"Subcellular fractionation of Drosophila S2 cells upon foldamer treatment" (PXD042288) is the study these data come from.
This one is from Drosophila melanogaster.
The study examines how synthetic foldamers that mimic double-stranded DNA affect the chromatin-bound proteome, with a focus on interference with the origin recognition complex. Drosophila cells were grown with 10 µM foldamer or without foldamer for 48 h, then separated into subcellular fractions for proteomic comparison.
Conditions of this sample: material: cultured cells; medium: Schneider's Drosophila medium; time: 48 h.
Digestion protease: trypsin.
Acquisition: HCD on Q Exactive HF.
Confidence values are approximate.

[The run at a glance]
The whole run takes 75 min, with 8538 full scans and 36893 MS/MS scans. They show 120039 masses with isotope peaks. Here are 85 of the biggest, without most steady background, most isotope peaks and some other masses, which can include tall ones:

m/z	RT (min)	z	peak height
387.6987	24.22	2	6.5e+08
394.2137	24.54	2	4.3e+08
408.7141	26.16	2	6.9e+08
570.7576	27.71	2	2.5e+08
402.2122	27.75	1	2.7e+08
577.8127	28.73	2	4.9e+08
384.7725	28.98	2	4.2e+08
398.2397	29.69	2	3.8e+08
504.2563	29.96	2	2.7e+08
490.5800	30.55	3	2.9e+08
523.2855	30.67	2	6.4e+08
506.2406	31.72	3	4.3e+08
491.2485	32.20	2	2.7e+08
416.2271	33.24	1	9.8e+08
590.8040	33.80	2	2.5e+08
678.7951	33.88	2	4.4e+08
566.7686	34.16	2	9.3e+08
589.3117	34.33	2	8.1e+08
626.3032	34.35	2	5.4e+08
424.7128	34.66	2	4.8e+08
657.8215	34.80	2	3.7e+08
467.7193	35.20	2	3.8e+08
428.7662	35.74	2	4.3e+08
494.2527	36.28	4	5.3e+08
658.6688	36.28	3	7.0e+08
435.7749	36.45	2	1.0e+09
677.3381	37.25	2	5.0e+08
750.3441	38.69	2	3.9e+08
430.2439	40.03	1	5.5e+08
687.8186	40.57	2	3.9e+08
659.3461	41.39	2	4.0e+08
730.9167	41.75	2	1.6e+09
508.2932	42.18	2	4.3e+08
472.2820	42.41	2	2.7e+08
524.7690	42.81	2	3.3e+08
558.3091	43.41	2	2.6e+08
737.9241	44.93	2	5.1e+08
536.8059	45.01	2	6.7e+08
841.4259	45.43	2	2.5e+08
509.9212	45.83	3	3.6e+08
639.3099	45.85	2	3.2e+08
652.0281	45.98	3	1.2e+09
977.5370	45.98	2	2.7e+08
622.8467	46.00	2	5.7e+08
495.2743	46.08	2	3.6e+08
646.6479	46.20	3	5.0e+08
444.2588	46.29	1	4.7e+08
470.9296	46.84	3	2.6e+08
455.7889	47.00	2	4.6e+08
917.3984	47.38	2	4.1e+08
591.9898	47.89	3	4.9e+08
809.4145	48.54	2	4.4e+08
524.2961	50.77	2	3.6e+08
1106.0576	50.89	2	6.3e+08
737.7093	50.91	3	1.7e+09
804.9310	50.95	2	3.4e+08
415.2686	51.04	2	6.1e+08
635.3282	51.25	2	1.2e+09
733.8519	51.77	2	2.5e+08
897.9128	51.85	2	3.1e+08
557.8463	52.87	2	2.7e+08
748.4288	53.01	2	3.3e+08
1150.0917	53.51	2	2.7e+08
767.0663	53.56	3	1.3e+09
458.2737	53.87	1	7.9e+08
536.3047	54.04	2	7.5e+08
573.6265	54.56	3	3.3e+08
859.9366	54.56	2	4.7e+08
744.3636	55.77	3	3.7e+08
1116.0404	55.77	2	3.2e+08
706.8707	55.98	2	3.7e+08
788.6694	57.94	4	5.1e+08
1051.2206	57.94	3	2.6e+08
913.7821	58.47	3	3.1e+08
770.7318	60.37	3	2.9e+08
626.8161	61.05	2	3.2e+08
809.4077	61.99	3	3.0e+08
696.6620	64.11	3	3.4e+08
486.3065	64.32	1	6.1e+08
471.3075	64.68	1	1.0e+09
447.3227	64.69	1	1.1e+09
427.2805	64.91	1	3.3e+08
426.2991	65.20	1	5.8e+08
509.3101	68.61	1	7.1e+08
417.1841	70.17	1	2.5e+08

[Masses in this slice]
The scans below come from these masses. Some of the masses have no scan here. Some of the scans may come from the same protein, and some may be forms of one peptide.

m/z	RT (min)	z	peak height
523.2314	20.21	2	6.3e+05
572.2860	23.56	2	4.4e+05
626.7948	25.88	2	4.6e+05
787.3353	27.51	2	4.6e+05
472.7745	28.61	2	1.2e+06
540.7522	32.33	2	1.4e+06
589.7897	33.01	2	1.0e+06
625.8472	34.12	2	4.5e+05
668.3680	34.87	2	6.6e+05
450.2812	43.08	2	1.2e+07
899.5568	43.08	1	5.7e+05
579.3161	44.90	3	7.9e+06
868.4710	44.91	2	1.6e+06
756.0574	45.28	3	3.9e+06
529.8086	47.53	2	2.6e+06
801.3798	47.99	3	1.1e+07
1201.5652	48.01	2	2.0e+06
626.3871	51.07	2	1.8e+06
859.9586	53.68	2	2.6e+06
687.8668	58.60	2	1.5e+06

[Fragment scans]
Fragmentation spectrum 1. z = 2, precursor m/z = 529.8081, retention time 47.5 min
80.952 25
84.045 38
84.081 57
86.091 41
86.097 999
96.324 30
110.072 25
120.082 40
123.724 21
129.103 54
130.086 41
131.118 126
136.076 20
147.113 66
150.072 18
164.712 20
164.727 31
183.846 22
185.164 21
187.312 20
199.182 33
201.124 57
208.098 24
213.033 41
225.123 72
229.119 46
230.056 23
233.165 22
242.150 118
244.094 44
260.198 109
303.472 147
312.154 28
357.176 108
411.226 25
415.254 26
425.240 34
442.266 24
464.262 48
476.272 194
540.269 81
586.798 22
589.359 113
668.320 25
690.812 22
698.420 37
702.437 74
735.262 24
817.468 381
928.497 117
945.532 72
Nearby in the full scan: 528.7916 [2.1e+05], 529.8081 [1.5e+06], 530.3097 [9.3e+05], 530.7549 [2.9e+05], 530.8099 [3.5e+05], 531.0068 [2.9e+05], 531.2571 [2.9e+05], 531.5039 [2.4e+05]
Interpreted peaks: 147.113 [y1 +K], 260.198 [y2 +I], 476.272 [y4 +SE], 589.359 [y5 +I], 702.437 [y6 +I], 817.468 [y7 +D], 945.532 [y8 +Q], 242.150 [b2 +IQ], 357.176 [b3 +D], 129.103 [y1-18], 130.086 [y1-17], 928.497 [y8-17], 464.262 [y8-18^2], 225.123 [b2-17], 201.124 [internal IS], 229.119 [internal DI], 244.094 [internal QD], 84.045 [imm E-18], 84.081 [imm K-17], 86.097 [imm L/I]
Leading candidate: IQDIISEIK
Posterior probability: 99%
Also possible: -

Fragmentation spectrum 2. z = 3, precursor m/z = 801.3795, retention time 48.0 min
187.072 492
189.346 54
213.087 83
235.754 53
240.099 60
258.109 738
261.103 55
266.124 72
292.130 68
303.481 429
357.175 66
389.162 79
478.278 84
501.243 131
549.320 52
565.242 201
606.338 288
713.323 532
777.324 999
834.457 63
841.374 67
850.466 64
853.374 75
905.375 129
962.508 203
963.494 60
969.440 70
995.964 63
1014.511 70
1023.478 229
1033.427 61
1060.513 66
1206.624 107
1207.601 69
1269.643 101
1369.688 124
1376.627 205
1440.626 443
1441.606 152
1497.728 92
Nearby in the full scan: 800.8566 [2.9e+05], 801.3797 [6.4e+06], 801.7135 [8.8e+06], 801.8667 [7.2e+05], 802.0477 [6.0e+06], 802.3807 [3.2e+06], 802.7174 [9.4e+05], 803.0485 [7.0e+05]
Interpreted peaks: 565.242 [y5], 777.324 [y7 +PD], 389.162 [y7^2], 905.375 [y8 +Q], 1033.427 [y9 +Q], 1440.626 [y12 +PFY], 853.374 [y14^2 +HQ], 1023.478 [y18^2], 187.072 [b2 +DA], 258.109 [b3 +A], 357.175 [b4 +V], 834.457 [b9], 962.508 [b10 +Q], 1206.624 [b12 +PF], 1369.688 [b13 +Y], 1497.728 [b14 +Q], 501.243 [y5-64], 713.323 [y7-64], 969.440 [y9-64], 1376.627 [y12-64], 240.099 [b3-18], 213.087 [internal PD], 266.124 [internal HQ], 292.130 [internal YQ]
Leading candidate: DAAVGGIIHQPFYQQPDGEM(+15.99)GR
Posterior probability: 99%
Also possible: -

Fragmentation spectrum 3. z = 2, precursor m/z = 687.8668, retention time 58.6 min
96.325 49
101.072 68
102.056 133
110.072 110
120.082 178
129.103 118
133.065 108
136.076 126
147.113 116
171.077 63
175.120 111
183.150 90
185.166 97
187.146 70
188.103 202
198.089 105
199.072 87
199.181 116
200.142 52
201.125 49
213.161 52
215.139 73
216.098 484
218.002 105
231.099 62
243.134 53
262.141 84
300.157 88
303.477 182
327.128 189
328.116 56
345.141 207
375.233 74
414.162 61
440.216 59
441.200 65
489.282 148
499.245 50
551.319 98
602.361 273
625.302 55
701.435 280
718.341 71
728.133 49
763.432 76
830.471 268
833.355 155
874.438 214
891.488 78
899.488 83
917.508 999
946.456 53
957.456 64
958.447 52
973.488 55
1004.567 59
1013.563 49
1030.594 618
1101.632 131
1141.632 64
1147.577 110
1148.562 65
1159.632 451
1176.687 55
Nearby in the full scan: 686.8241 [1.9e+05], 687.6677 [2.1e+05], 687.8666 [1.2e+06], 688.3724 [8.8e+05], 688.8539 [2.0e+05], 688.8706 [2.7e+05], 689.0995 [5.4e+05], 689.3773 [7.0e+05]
Interpreted peaks: 175.120 [y1 +R], 375.233 [y3 +SL], 489.282 [y4 +N], 602.361 [y5 +L], 701.435 [y6 +V], 830.471 [y7 +E], 917.508 [y8 +S], 1030.594 [y9 +L], 1159.632 [y10 +E], 216.098 [b2 +NT], 345.141 [b3 +E], 899.488 [y8-18], 1013.563 [y9-17], 1141.632 [y10-18], 198.089 [b2-18], 199.072 [b2-17], 327.128 [b3-18], 328.116 [b3-17], 440.216 [b4-18], 441.200 [b4-17], 188.103 [a2], 185.166 [internal VL-28], 201.125 [internal LS], 213.161 [internal VL], 215.139 [internal EL-28], 231.099 [internal TE], 243.134 [internal EL], 102.056 [imm E]
Leading candidate: NTELSEVLNSLR
Posterior probability: 99%
Also possible: -

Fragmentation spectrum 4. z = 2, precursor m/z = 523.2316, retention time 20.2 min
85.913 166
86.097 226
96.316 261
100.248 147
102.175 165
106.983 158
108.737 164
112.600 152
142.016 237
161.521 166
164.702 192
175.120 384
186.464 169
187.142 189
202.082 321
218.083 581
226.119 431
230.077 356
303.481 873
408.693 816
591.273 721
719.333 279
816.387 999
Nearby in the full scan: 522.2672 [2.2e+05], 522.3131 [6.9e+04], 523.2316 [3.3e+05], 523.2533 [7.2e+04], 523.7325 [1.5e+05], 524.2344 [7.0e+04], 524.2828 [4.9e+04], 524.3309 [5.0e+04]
Interpreted peaks: 175.120 [y1 +R], 591.273 [y5], 719.333 [y6 +Q], 816.387 [y7 +P], 408.693 [y7^2], 230.077 [b2 +ND], 202.082 [a2], 226.119 [internal PQ]
Leading candidate: NDPQTEADR
Posterior probability: 99%
Also possible: -

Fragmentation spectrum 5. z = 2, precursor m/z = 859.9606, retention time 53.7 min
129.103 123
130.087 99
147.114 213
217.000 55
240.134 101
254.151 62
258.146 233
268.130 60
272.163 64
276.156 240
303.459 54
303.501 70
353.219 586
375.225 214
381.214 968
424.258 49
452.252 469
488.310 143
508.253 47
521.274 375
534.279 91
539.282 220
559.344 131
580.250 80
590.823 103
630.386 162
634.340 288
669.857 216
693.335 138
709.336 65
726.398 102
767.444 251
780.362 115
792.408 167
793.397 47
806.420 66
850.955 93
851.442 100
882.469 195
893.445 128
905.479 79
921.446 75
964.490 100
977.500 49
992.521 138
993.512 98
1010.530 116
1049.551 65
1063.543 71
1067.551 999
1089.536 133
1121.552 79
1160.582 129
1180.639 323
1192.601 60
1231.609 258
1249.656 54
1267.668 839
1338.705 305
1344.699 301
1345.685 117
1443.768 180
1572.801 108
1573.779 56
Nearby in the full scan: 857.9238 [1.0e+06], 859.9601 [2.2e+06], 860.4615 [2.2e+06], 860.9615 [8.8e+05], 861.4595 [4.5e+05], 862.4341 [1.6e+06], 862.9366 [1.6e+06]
Interpreted peaks: 147.114 [y1 +K], 276.156 [y2 +E], 375.225 [y3 +V], 488.310 [y4 +L], 559.344 [y5 +A], 630.386 [y6 +A], 767.444 [y7 +H], 882.469 [y8 +D], 1010.530 [y9 +Q], 1067.551 [y10 +G], 534.279 [y10^2], 1180.639 [y11 +L], 590.823 [y11^2], 1267.668 [y12 +S], 634.340 [y12^2], 1338.705 [y13 +A], 669.857 [y13^2], 726.398 [y14^2 +L], 268.130 [b3 +(-17.03)-QGV], 381.214 [b4 +L], 452.252 [b5 +A], 539.282 [b6 +S], 1089.536 [b11], 1160.582 [b12 +A], 1231.609 [b13 +A], 1344.699 [b14 +L], 1443.768 [b15 +V], 1572.801 [b16 +E], 129.103 [y1-18], 130.087 [y1-17], 258.146 [y2-18], 992.521 [y9-18], 993.512 [y9-17], 1049.551 [y10-18], 1249.656 [y12-18], 521.274 [b6-18], 240.134 [a3], 353.219 [a4], 424.258 [a5], 850.955 [parent-18^2], 851.442 [parent-17^2], 254.151 [internal LAS-18], 272.163 [internal LAS]
Leading candidate: (-17.03)-QGVLASLGQDHAALVEK
Posterior probability: 99%
Also possible: -

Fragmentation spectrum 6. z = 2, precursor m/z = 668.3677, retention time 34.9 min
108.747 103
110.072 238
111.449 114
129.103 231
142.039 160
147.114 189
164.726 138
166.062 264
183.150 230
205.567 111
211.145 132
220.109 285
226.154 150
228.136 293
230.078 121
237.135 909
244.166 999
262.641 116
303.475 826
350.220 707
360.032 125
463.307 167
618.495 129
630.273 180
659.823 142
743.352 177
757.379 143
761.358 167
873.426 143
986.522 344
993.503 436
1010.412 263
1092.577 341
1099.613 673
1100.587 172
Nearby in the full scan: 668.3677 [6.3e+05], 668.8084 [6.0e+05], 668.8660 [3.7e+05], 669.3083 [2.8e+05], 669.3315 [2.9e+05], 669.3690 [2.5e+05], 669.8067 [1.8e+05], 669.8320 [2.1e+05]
Interpreted peaks: 147.114 [y1 +K], 244.166 [y2 +P], 873.426 [y8], 986.522 [y9 +I], 1099.613 [y10 +L], 237.135 [b2 +VH], 350.220 [b3 +L], 463.307 [b4 +I], 993.503 [b9], 1092.577 [b10 +V], 129.103 [y1-18], 226.154 [y2-18], 110.072 [imm H]
Leading candidate: VHLISENEAVPK
Posterior probability: 99%
Also possible: -

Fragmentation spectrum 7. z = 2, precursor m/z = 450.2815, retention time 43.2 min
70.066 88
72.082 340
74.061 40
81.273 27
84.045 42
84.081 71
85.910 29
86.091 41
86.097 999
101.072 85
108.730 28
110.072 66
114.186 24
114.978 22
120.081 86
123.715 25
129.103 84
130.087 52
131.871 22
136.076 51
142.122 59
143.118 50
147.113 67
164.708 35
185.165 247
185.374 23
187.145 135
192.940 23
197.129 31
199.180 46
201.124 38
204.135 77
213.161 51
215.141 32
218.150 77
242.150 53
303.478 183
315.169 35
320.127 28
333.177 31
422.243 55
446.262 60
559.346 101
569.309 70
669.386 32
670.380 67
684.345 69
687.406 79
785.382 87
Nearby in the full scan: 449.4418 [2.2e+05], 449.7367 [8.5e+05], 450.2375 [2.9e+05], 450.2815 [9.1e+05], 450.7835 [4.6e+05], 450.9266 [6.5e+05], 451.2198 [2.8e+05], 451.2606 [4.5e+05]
Interpreted peaks: 147.113 [y1 +K], 204.135 [y2 +G], 333.177 [y3 +E], 446.262 [y4 +L], 559.346 [y5 +L], 687.406 [y6 +Q], 213.161 [b2 +VL], 129.103 [y1-18], 130.087 [y1-17], 315.169 [y3-18], 670.380 [y6-17], 185.165 [a2], 242.150 [internal LQ], 72.082 [imm V], 84.045 [imm E-18], 84.081 [imm K-17], 86.097 [imm L/I], 101.072 [imm Q]
Leading candidate: VLQLLEGK
Posterior probability: 99%
Also possible: -

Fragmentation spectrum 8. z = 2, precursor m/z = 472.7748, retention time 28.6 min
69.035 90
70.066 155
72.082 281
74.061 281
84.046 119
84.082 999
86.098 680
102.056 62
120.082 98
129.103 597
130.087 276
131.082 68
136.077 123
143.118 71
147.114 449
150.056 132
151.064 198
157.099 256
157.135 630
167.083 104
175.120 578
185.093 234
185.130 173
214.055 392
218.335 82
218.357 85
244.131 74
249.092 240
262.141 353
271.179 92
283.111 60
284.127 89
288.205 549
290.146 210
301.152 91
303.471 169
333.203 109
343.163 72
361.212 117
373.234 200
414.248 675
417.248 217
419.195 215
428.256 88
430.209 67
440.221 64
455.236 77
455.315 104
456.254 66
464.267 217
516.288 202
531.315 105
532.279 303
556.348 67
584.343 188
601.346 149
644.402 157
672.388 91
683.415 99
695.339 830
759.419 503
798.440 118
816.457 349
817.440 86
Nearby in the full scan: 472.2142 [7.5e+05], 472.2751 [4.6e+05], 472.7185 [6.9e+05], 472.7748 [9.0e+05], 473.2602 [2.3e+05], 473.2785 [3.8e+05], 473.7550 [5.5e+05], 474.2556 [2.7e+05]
Interpreted peaks: 147.114 [y1 +K], 262.141 [y2 +D], 361.212 [y3 +V], 531.315 [y5 +GI], 644.402 [y6 +L], 816.457 [y8 +GD], 301.152 [b3 +KGD], 584.343 [b6 +LGI], 683.415 [b7 +V], 798.440 [b8 +D], 129.103 [y1-18], 130.087 [y1-17], 244.131 [y2-18], 284.127 [b3-17], 333.203 [b7-18^2], 556.348 [a6], 464.267 [parent-17^2], 343.163 [internal GDLG], 72.082 [imm V], 84.082 [imm K-17], 86.098 [imm L/I]
Leading candidate: KGDLGIVDK
Posterior probability: 99%
Also possible: -

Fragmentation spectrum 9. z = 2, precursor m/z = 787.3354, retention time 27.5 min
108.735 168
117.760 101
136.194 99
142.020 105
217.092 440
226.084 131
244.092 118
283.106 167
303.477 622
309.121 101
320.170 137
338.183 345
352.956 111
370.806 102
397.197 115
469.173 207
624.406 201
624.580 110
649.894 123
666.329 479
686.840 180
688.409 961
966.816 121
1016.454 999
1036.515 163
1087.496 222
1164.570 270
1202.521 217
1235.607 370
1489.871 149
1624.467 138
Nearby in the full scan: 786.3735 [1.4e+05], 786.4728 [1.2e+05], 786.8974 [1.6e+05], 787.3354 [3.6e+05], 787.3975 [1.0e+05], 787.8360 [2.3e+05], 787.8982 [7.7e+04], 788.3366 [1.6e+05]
Interpreted peaks: 1016.454 [y9], 1087.496 [y10 +A], 1202.521 [y11 +D], 244.092 [b2 +EN], 226.084 [b2-18], 283.106 [b3-18], 469.173 [b5-18]
Leading candidate: ENGADAPENEAEEAK
Posterior probability: 90%
Also possible: -

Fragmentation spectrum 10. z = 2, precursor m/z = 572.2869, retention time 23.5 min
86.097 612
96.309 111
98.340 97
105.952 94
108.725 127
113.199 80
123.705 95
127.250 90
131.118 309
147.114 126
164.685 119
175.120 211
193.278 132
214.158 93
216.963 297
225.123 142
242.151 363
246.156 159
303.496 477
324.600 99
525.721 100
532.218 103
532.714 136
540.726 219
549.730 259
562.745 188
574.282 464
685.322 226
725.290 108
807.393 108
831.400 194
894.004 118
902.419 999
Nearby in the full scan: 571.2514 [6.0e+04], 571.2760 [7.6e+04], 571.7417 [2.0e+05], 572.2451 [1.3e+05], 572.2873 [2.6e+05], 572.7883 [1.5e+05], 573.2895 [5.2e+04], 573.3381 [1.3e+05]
Interpreted peaks: 147.114 [y1 +K], 574.282 [y5], 831.400 [y7 +EQ], 902.419 [y8 +A], 242.151 [b2 +LQ], 685.322 [y6-17], 225.123 [b2-17], 214.158 [a2], 86.097 [imm L/I]
Leading candidate: LQAEQPDQSK
Posterior probability: 90%
Also possible: -

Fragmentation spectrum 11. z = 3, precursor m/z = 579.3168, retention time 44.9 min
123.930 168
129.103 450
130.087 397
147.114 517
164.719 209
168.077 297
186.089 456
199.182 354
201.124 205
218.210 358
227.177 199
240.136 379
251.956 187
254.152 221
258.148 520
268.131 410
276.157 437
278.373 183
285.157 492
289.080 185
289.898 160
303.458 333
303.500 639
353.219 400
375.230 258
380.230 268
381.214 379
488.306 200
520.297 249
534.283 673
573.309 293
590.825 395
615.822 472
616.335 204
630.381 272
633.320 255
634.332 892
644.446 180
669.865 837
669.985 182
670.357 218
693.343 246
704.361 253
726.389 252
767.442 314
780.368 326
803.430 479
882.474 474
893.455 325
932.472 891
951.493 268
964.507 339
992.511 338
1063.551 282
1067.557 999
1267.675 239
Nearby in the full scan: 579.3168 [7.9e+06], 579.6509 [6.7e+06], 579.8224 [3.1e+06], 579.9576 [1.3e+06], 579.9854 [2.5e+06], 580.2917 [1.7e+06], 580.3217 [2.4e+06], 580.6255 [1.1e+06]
Against scan 5, the neutral mass is about 17.02 Da heavier. Shared peaks include that scan's y8, y10, y10^2, y11^2, y12, y12^2, y13^2 and y14^2. Shifted by that mass: scan 5's b3 to 285.157.
Interpreted peaks: 147.114 [y1 +K], 276.157 [y2 +E], 375.230 [y3 +V], 488.306 [y4 +L], 630.381 [y6 +AA], 767.442 [y7 +H], 882.474 [y8 +D], 1067.557 [y10 +GQ], 534.283 [y10^2], 590.825 [y11^2 +L], 1267.675 [y12 +S], 634.332 [y12^2], 669.865 [y13^2 +A], 726.389 [y14^2 +L], 186.089 [b2 +QG], 285.157 [b3 +V], 129.103 [y1-18], 130.087 [y1-17], 258.148 [y2-18], 992.511 [y9-18], 168.077 [b2-18], 268.131 [b3-17], 380.230 [b4-18], 381.214 [b4-17], 951.493 [b10-18], 615.822 [b13-18^2], 573.309 [parent-18^3], 201.124 [internal SL]
Leading candidate: QGVLASLGQDHAALVEK
Posterior probability: 99%
Also possible: -

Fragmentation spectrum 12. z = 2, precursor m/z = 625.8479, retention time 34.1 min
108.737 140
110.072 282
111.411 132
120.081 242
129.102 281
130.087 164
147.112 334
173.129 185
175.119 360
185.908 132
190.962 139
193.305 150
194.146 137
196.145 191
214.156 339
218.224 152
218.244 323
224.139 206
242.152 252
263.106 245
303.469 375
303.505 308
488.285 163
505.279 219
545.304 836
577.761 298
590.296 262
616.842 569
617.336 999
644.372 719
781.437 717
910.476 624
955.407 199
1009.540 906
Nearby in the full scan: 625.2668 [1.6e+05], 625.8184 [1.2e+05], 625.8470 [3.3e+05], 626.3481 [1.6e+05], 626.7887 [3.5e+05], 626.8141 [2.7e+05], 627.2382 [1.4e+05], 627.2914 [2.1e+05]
Interpreted peaks: 175.119 [y1 +R], 488.285 [y4 +ALE], 545.304 [y5 +G], 644.372 [y6 +V], 781.437 [y7 +H], 910.476 [y8 +E], 1009.540 [y9 +V], 505.279 [y9^2], 242.152 [b2 +QL], 224.139 [b2-18], 590.296 [b5-17], 214.156 [a2], 616.842 [parent-18^2], 617.336 [parent-17^2], 110.072 [imm H]
Leading candidate: QLVEHVGALER
Posterior probability: 99%
Also possible: -

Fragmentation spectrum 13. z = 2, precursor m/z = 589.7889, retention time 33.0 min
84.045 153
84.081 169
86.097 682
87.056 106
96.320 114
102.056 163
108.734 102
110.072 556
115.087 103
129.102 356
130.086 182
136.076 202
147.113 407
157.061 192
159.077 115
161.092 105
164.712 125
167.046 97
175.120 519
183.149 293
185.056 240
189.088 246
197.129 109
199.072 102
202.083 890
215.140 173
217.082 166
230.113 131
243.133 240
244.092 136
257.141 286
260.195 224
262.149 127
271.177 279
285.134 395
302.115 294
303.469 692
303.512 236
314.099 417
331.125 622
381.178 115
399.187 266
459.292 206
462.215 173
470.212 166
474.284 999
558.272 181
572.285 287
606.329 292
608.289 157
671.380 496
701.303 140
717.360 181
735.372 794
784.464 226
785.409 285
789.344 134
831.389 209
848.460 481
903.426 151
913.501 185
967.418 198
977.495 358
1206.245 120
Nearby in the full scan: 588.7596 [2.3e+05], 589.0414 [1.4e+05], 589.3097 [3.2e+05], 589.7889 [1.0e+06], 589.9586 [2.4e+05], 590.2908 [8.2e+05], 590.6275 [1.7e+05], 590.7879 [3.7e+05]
Interpreted peaks: 147.113 [y1 +K], 260.195 [y2 +L], 459.292 [y4 +AQ], 606.329 [y5 +M(+15.99)], 735.372 [y6 +E], 848.460 [y7 +L], 977.495 [y8 +E], 202.083 [b2 +SN], 331.125 [b3 +E], 129.102 [y1-18], 130.086 [y1-17], 717.360 [y6-18], 913.501 [y8-64], 185.056 [b2-17], 314.099 [b3-17], 84.045 [imm E-18], 84.081 [imm K-17], 86.097 [imm L/I], 87.056 [imm N], 102.056 [imm E]
Leading candidate: SNELEM(+15.99)AQLK
Posterior probability: 99%
Also possible: -

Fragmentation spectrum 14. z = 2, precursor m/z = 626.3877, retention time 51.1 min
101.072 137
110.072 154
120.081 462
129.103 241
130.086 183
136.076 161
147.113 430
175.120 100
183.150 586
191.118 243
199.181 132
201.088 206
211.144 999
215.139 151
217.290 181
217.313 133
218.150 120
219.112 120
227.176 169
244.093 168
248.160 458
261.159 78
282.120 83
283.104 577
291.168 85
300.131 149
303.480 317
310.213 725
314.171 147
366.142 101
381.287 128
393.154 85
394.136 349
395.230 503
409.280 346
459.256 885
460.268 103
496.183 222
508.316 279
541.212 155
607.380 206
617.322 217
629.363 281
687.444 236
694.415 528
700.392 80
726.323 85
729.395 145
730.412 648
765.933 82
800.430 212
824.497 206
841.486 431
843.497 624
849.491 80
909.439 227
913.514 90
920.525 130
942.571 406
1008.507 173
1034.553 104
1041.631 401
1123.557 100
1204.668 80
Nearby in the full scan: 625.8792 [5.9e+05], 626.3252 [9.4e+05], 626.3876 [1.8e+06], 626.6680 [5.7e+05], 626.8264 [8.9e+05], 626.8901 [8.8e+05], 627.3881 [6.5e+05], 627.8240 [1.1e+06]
Interpreted peaks: 147.113 [y1 +K], 291.168 [y3 +SG], 459.256 [y5 +PA], 629.363 [y7 +GL], 730.412 [y8 +T], 843.497 [y9 +I], 942.571 [y10 +V], 1041.631 [y11 +V], 211.144 [b2 +PL], 310.213 [b3 +V], 409.280 [b4 +V], 129.103 [y1-18], 130.086 [y1-17], 183.150 [a2], 381.287 [a4]
Leading candidate: PLVVITGLPASGK
Posterior probability: 99%
Also possible: -

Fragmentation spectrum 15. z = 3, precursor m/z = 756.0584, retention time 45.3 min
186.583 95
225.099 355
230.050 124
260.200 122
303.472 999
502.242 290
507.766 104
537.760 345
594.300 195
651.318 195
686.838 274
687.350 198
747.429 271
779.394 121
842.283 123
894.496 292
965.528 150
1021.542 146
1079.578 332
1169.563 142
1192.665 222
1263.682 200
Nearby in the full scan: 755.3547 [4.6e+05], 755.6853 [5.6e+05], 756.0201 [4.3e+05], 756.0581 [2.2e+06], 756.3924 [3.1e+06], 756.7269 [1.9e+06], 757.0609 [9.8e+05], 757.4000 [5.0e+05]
Interpreted peaks: 260.200 [y2 +LK], 747.429 [y7], 894.496 [y8 +F], 965.528 [y9 +A], 1079.578 [y10 +N], 1192.665 [y11 +L], 1263.682 [y12 +A], 1021.542 [y19^2], 225.099 [b2 +SH], 502.242 [b9^2], 537.760 [b10^2 +A], 594.300 [b11^2 +L], 651.318 [b12^2 +N], 686.838 [b13^2 +A]
Leading candidate: SHSNALHQQALNAFASTEVLK
Posterior probability: 90%
Also possible: -

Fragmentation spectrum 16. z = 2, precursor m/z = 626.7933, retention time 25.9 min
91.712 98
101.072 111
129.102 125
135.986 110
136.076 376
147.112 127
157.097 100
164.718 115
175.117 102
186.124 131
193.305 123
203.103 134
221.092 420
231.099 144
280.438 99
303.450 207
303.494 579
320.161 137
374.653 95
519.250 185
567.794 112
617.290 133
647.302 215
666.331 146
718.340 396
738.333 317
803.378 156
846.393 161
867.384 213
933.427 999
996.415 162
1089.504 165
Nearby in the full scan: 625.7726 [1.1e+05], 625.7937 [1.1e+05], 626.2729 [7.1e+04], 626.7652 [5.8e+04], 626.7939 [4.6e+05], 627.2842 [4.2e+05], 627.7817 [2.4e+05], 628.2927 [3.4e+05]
Interpreted peaks: 147.112 [y1 +K], 519.250 [y4 +EQD], 647.302 [y5 +Q], 718.340 [y6 +A], 846.393 [y7 +Q], 933.427 [y8 +S], 1089.504 [y10 +GV], 221.092 [b2 +YG], 320.161 [b3 +V], 129.102 [y1-18], 157.097 [internal GV], 101.072 [imm Q], 136.076 [imm Y]
Leading candidate: YGVSQAQEQDK
Posterior probability: 99%
Also possible: -

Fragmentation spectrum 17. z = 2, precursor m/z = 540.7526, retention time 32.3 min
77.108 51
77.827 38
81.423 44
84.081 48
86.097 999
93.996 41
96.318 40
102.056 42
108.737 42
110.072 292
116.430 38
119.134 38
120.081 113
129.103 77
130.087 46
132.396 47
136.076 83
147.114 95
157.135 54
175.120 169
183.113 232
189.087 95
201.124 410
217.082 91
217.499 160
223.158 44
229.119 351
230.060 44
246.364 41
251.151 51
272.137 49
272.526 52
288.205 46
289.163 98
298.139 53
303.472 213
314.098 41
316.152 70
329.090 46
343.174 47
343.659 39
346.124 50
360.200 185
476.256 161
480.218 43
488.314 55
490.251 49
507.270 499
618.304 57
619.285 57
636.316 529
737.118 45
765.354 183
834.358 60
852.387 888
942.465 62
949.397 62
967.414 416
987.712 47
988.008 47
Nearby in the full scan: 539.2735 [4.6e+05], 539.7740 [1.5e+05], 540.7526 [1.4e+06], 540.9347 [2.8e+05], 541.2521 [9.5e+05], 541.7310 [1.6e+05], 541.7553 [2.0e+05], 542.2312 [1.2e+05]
Interpreted peaks: 175.120 [y1 +R], 289.163 [y2 +N], 360.200 [y3 +A], 507.270 [y4 +F], 636.316 [y5 +E], 765.354 [y6 +E], 852.387 [y7 +S], 967.414 [y8 +D], 229.119 [b2 +LD], 316.152 [b3 +S], 272.137 [y2-17], 343.174 [y3-17], 618.304 [y5-18], 619.285 [y5-17], 949.397 [y8-18], 298.139 [b3-18], 201.124 [a2], 189.087 [internal SE-28], 217.082 [internal SE], 346.124 [internal SEE], 86.097 [imm L/I], 102.056 [imm E], 120.081 [imm F]
Leading candidate: LDSEEFANR
Posterior probability: 99%
Also possible: -

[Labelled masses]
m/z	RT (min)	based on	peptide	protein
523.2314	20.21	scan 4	NDPQTEADR	3'(2'),5'-bisphosphate nucleotidase 1 (Q9VAG9)
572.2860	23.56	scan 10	LQAEQPDQSK	GM130
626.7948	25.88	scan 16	YGVSQAQEQDK	Atg2
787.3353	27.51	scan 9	ENGADAPENEAEEAK	GM130
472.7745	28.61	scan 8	KGDLGIVDK	3'(2'),5'-bisphosphate nucleotidase 1 (Q9VAG9)
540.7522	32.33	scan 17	LDSEEFANR	GM130
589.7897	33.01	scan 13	SNELEM(+15.99)AQLK	GM130
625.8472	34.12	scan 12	QLVEHVGALER	GM130
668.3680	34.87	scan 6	VHLISENEAVPK	EG:39E1.2
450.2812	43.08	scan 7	VLQLLEGK	3'(2'),5'-bisphosphate nucleotidase 1 (Q9VAG9)
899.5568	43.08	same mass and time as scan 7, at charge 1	VLQLLEGK	3'(2'),5'-bisphosphate nucleotidase 1 (Q9VAG9)
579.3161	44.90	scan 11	QGVLASLGQDHAALVEK	3'(2'),5'-bisphosphate nucleotidase 1 (Q9VAG9)
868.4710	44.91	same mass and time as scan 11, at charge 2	QGVLASLGQDHAALVEK	3'(2'),5'-bisphosphate nucleotidase 1 (Q9VAG9)
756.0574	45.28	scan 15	SHSNALHQQALNAFASTEVLK	3'(2'),5'-bisphosphate nucleotidase 1 (Q9VAG9)
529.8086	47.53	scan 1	IQDIISEIK	GM130
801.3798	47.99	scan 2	DAAVGGIIHQPFYQQPDGEM(+15.99)GR	3'(2'),5'-bisphosphate nucleotidase 1 (Q9VAG9)
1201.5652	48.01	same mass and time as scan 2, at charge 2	DAAVGGIIHQPFYQQPDGEM(+15.99)GR	3'(2'),5'-bisphosphate nucleotidase 1 (Q9VAG9)
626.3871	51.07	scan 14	PLVVITGLPASGK	EG:39E1.2
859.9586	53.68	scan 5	(-17.03)-QGVLASLGQDHAALVEK	3'(2'),5'-bisphosphate nucleotidase 1 (Q9VAG9)
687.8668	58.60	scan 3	NTELSEVLNSLR	GM130

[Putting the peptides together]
- Scans 1, 3, 9, 10, 12, 13 and 17: 7 peptides of RE72291p (GM130, Q8IGK8). These scans cover residues 264-273, 342-353, 358-368, 448-457, 504-512, 580-594 and 807-815 of its 840 residues.
- Scans 2, 4, 5, 7, 8, 11 and 15: 6 peptides of 3'(2'),5'-bisphosphate nucleotidase 1 (Dmel\CG7789, Q9VAG9). These scans cover residues 32-40, 43-51, 142-163, 193-213, 221-228 and 278-294 of its 306 residues.
- Scans 6 and 14: 2 peptides of Protein KTI12 homolog (EG:39E1.2, O46079). These scans cover residues 2-14 and 32-43 of its 299 residues.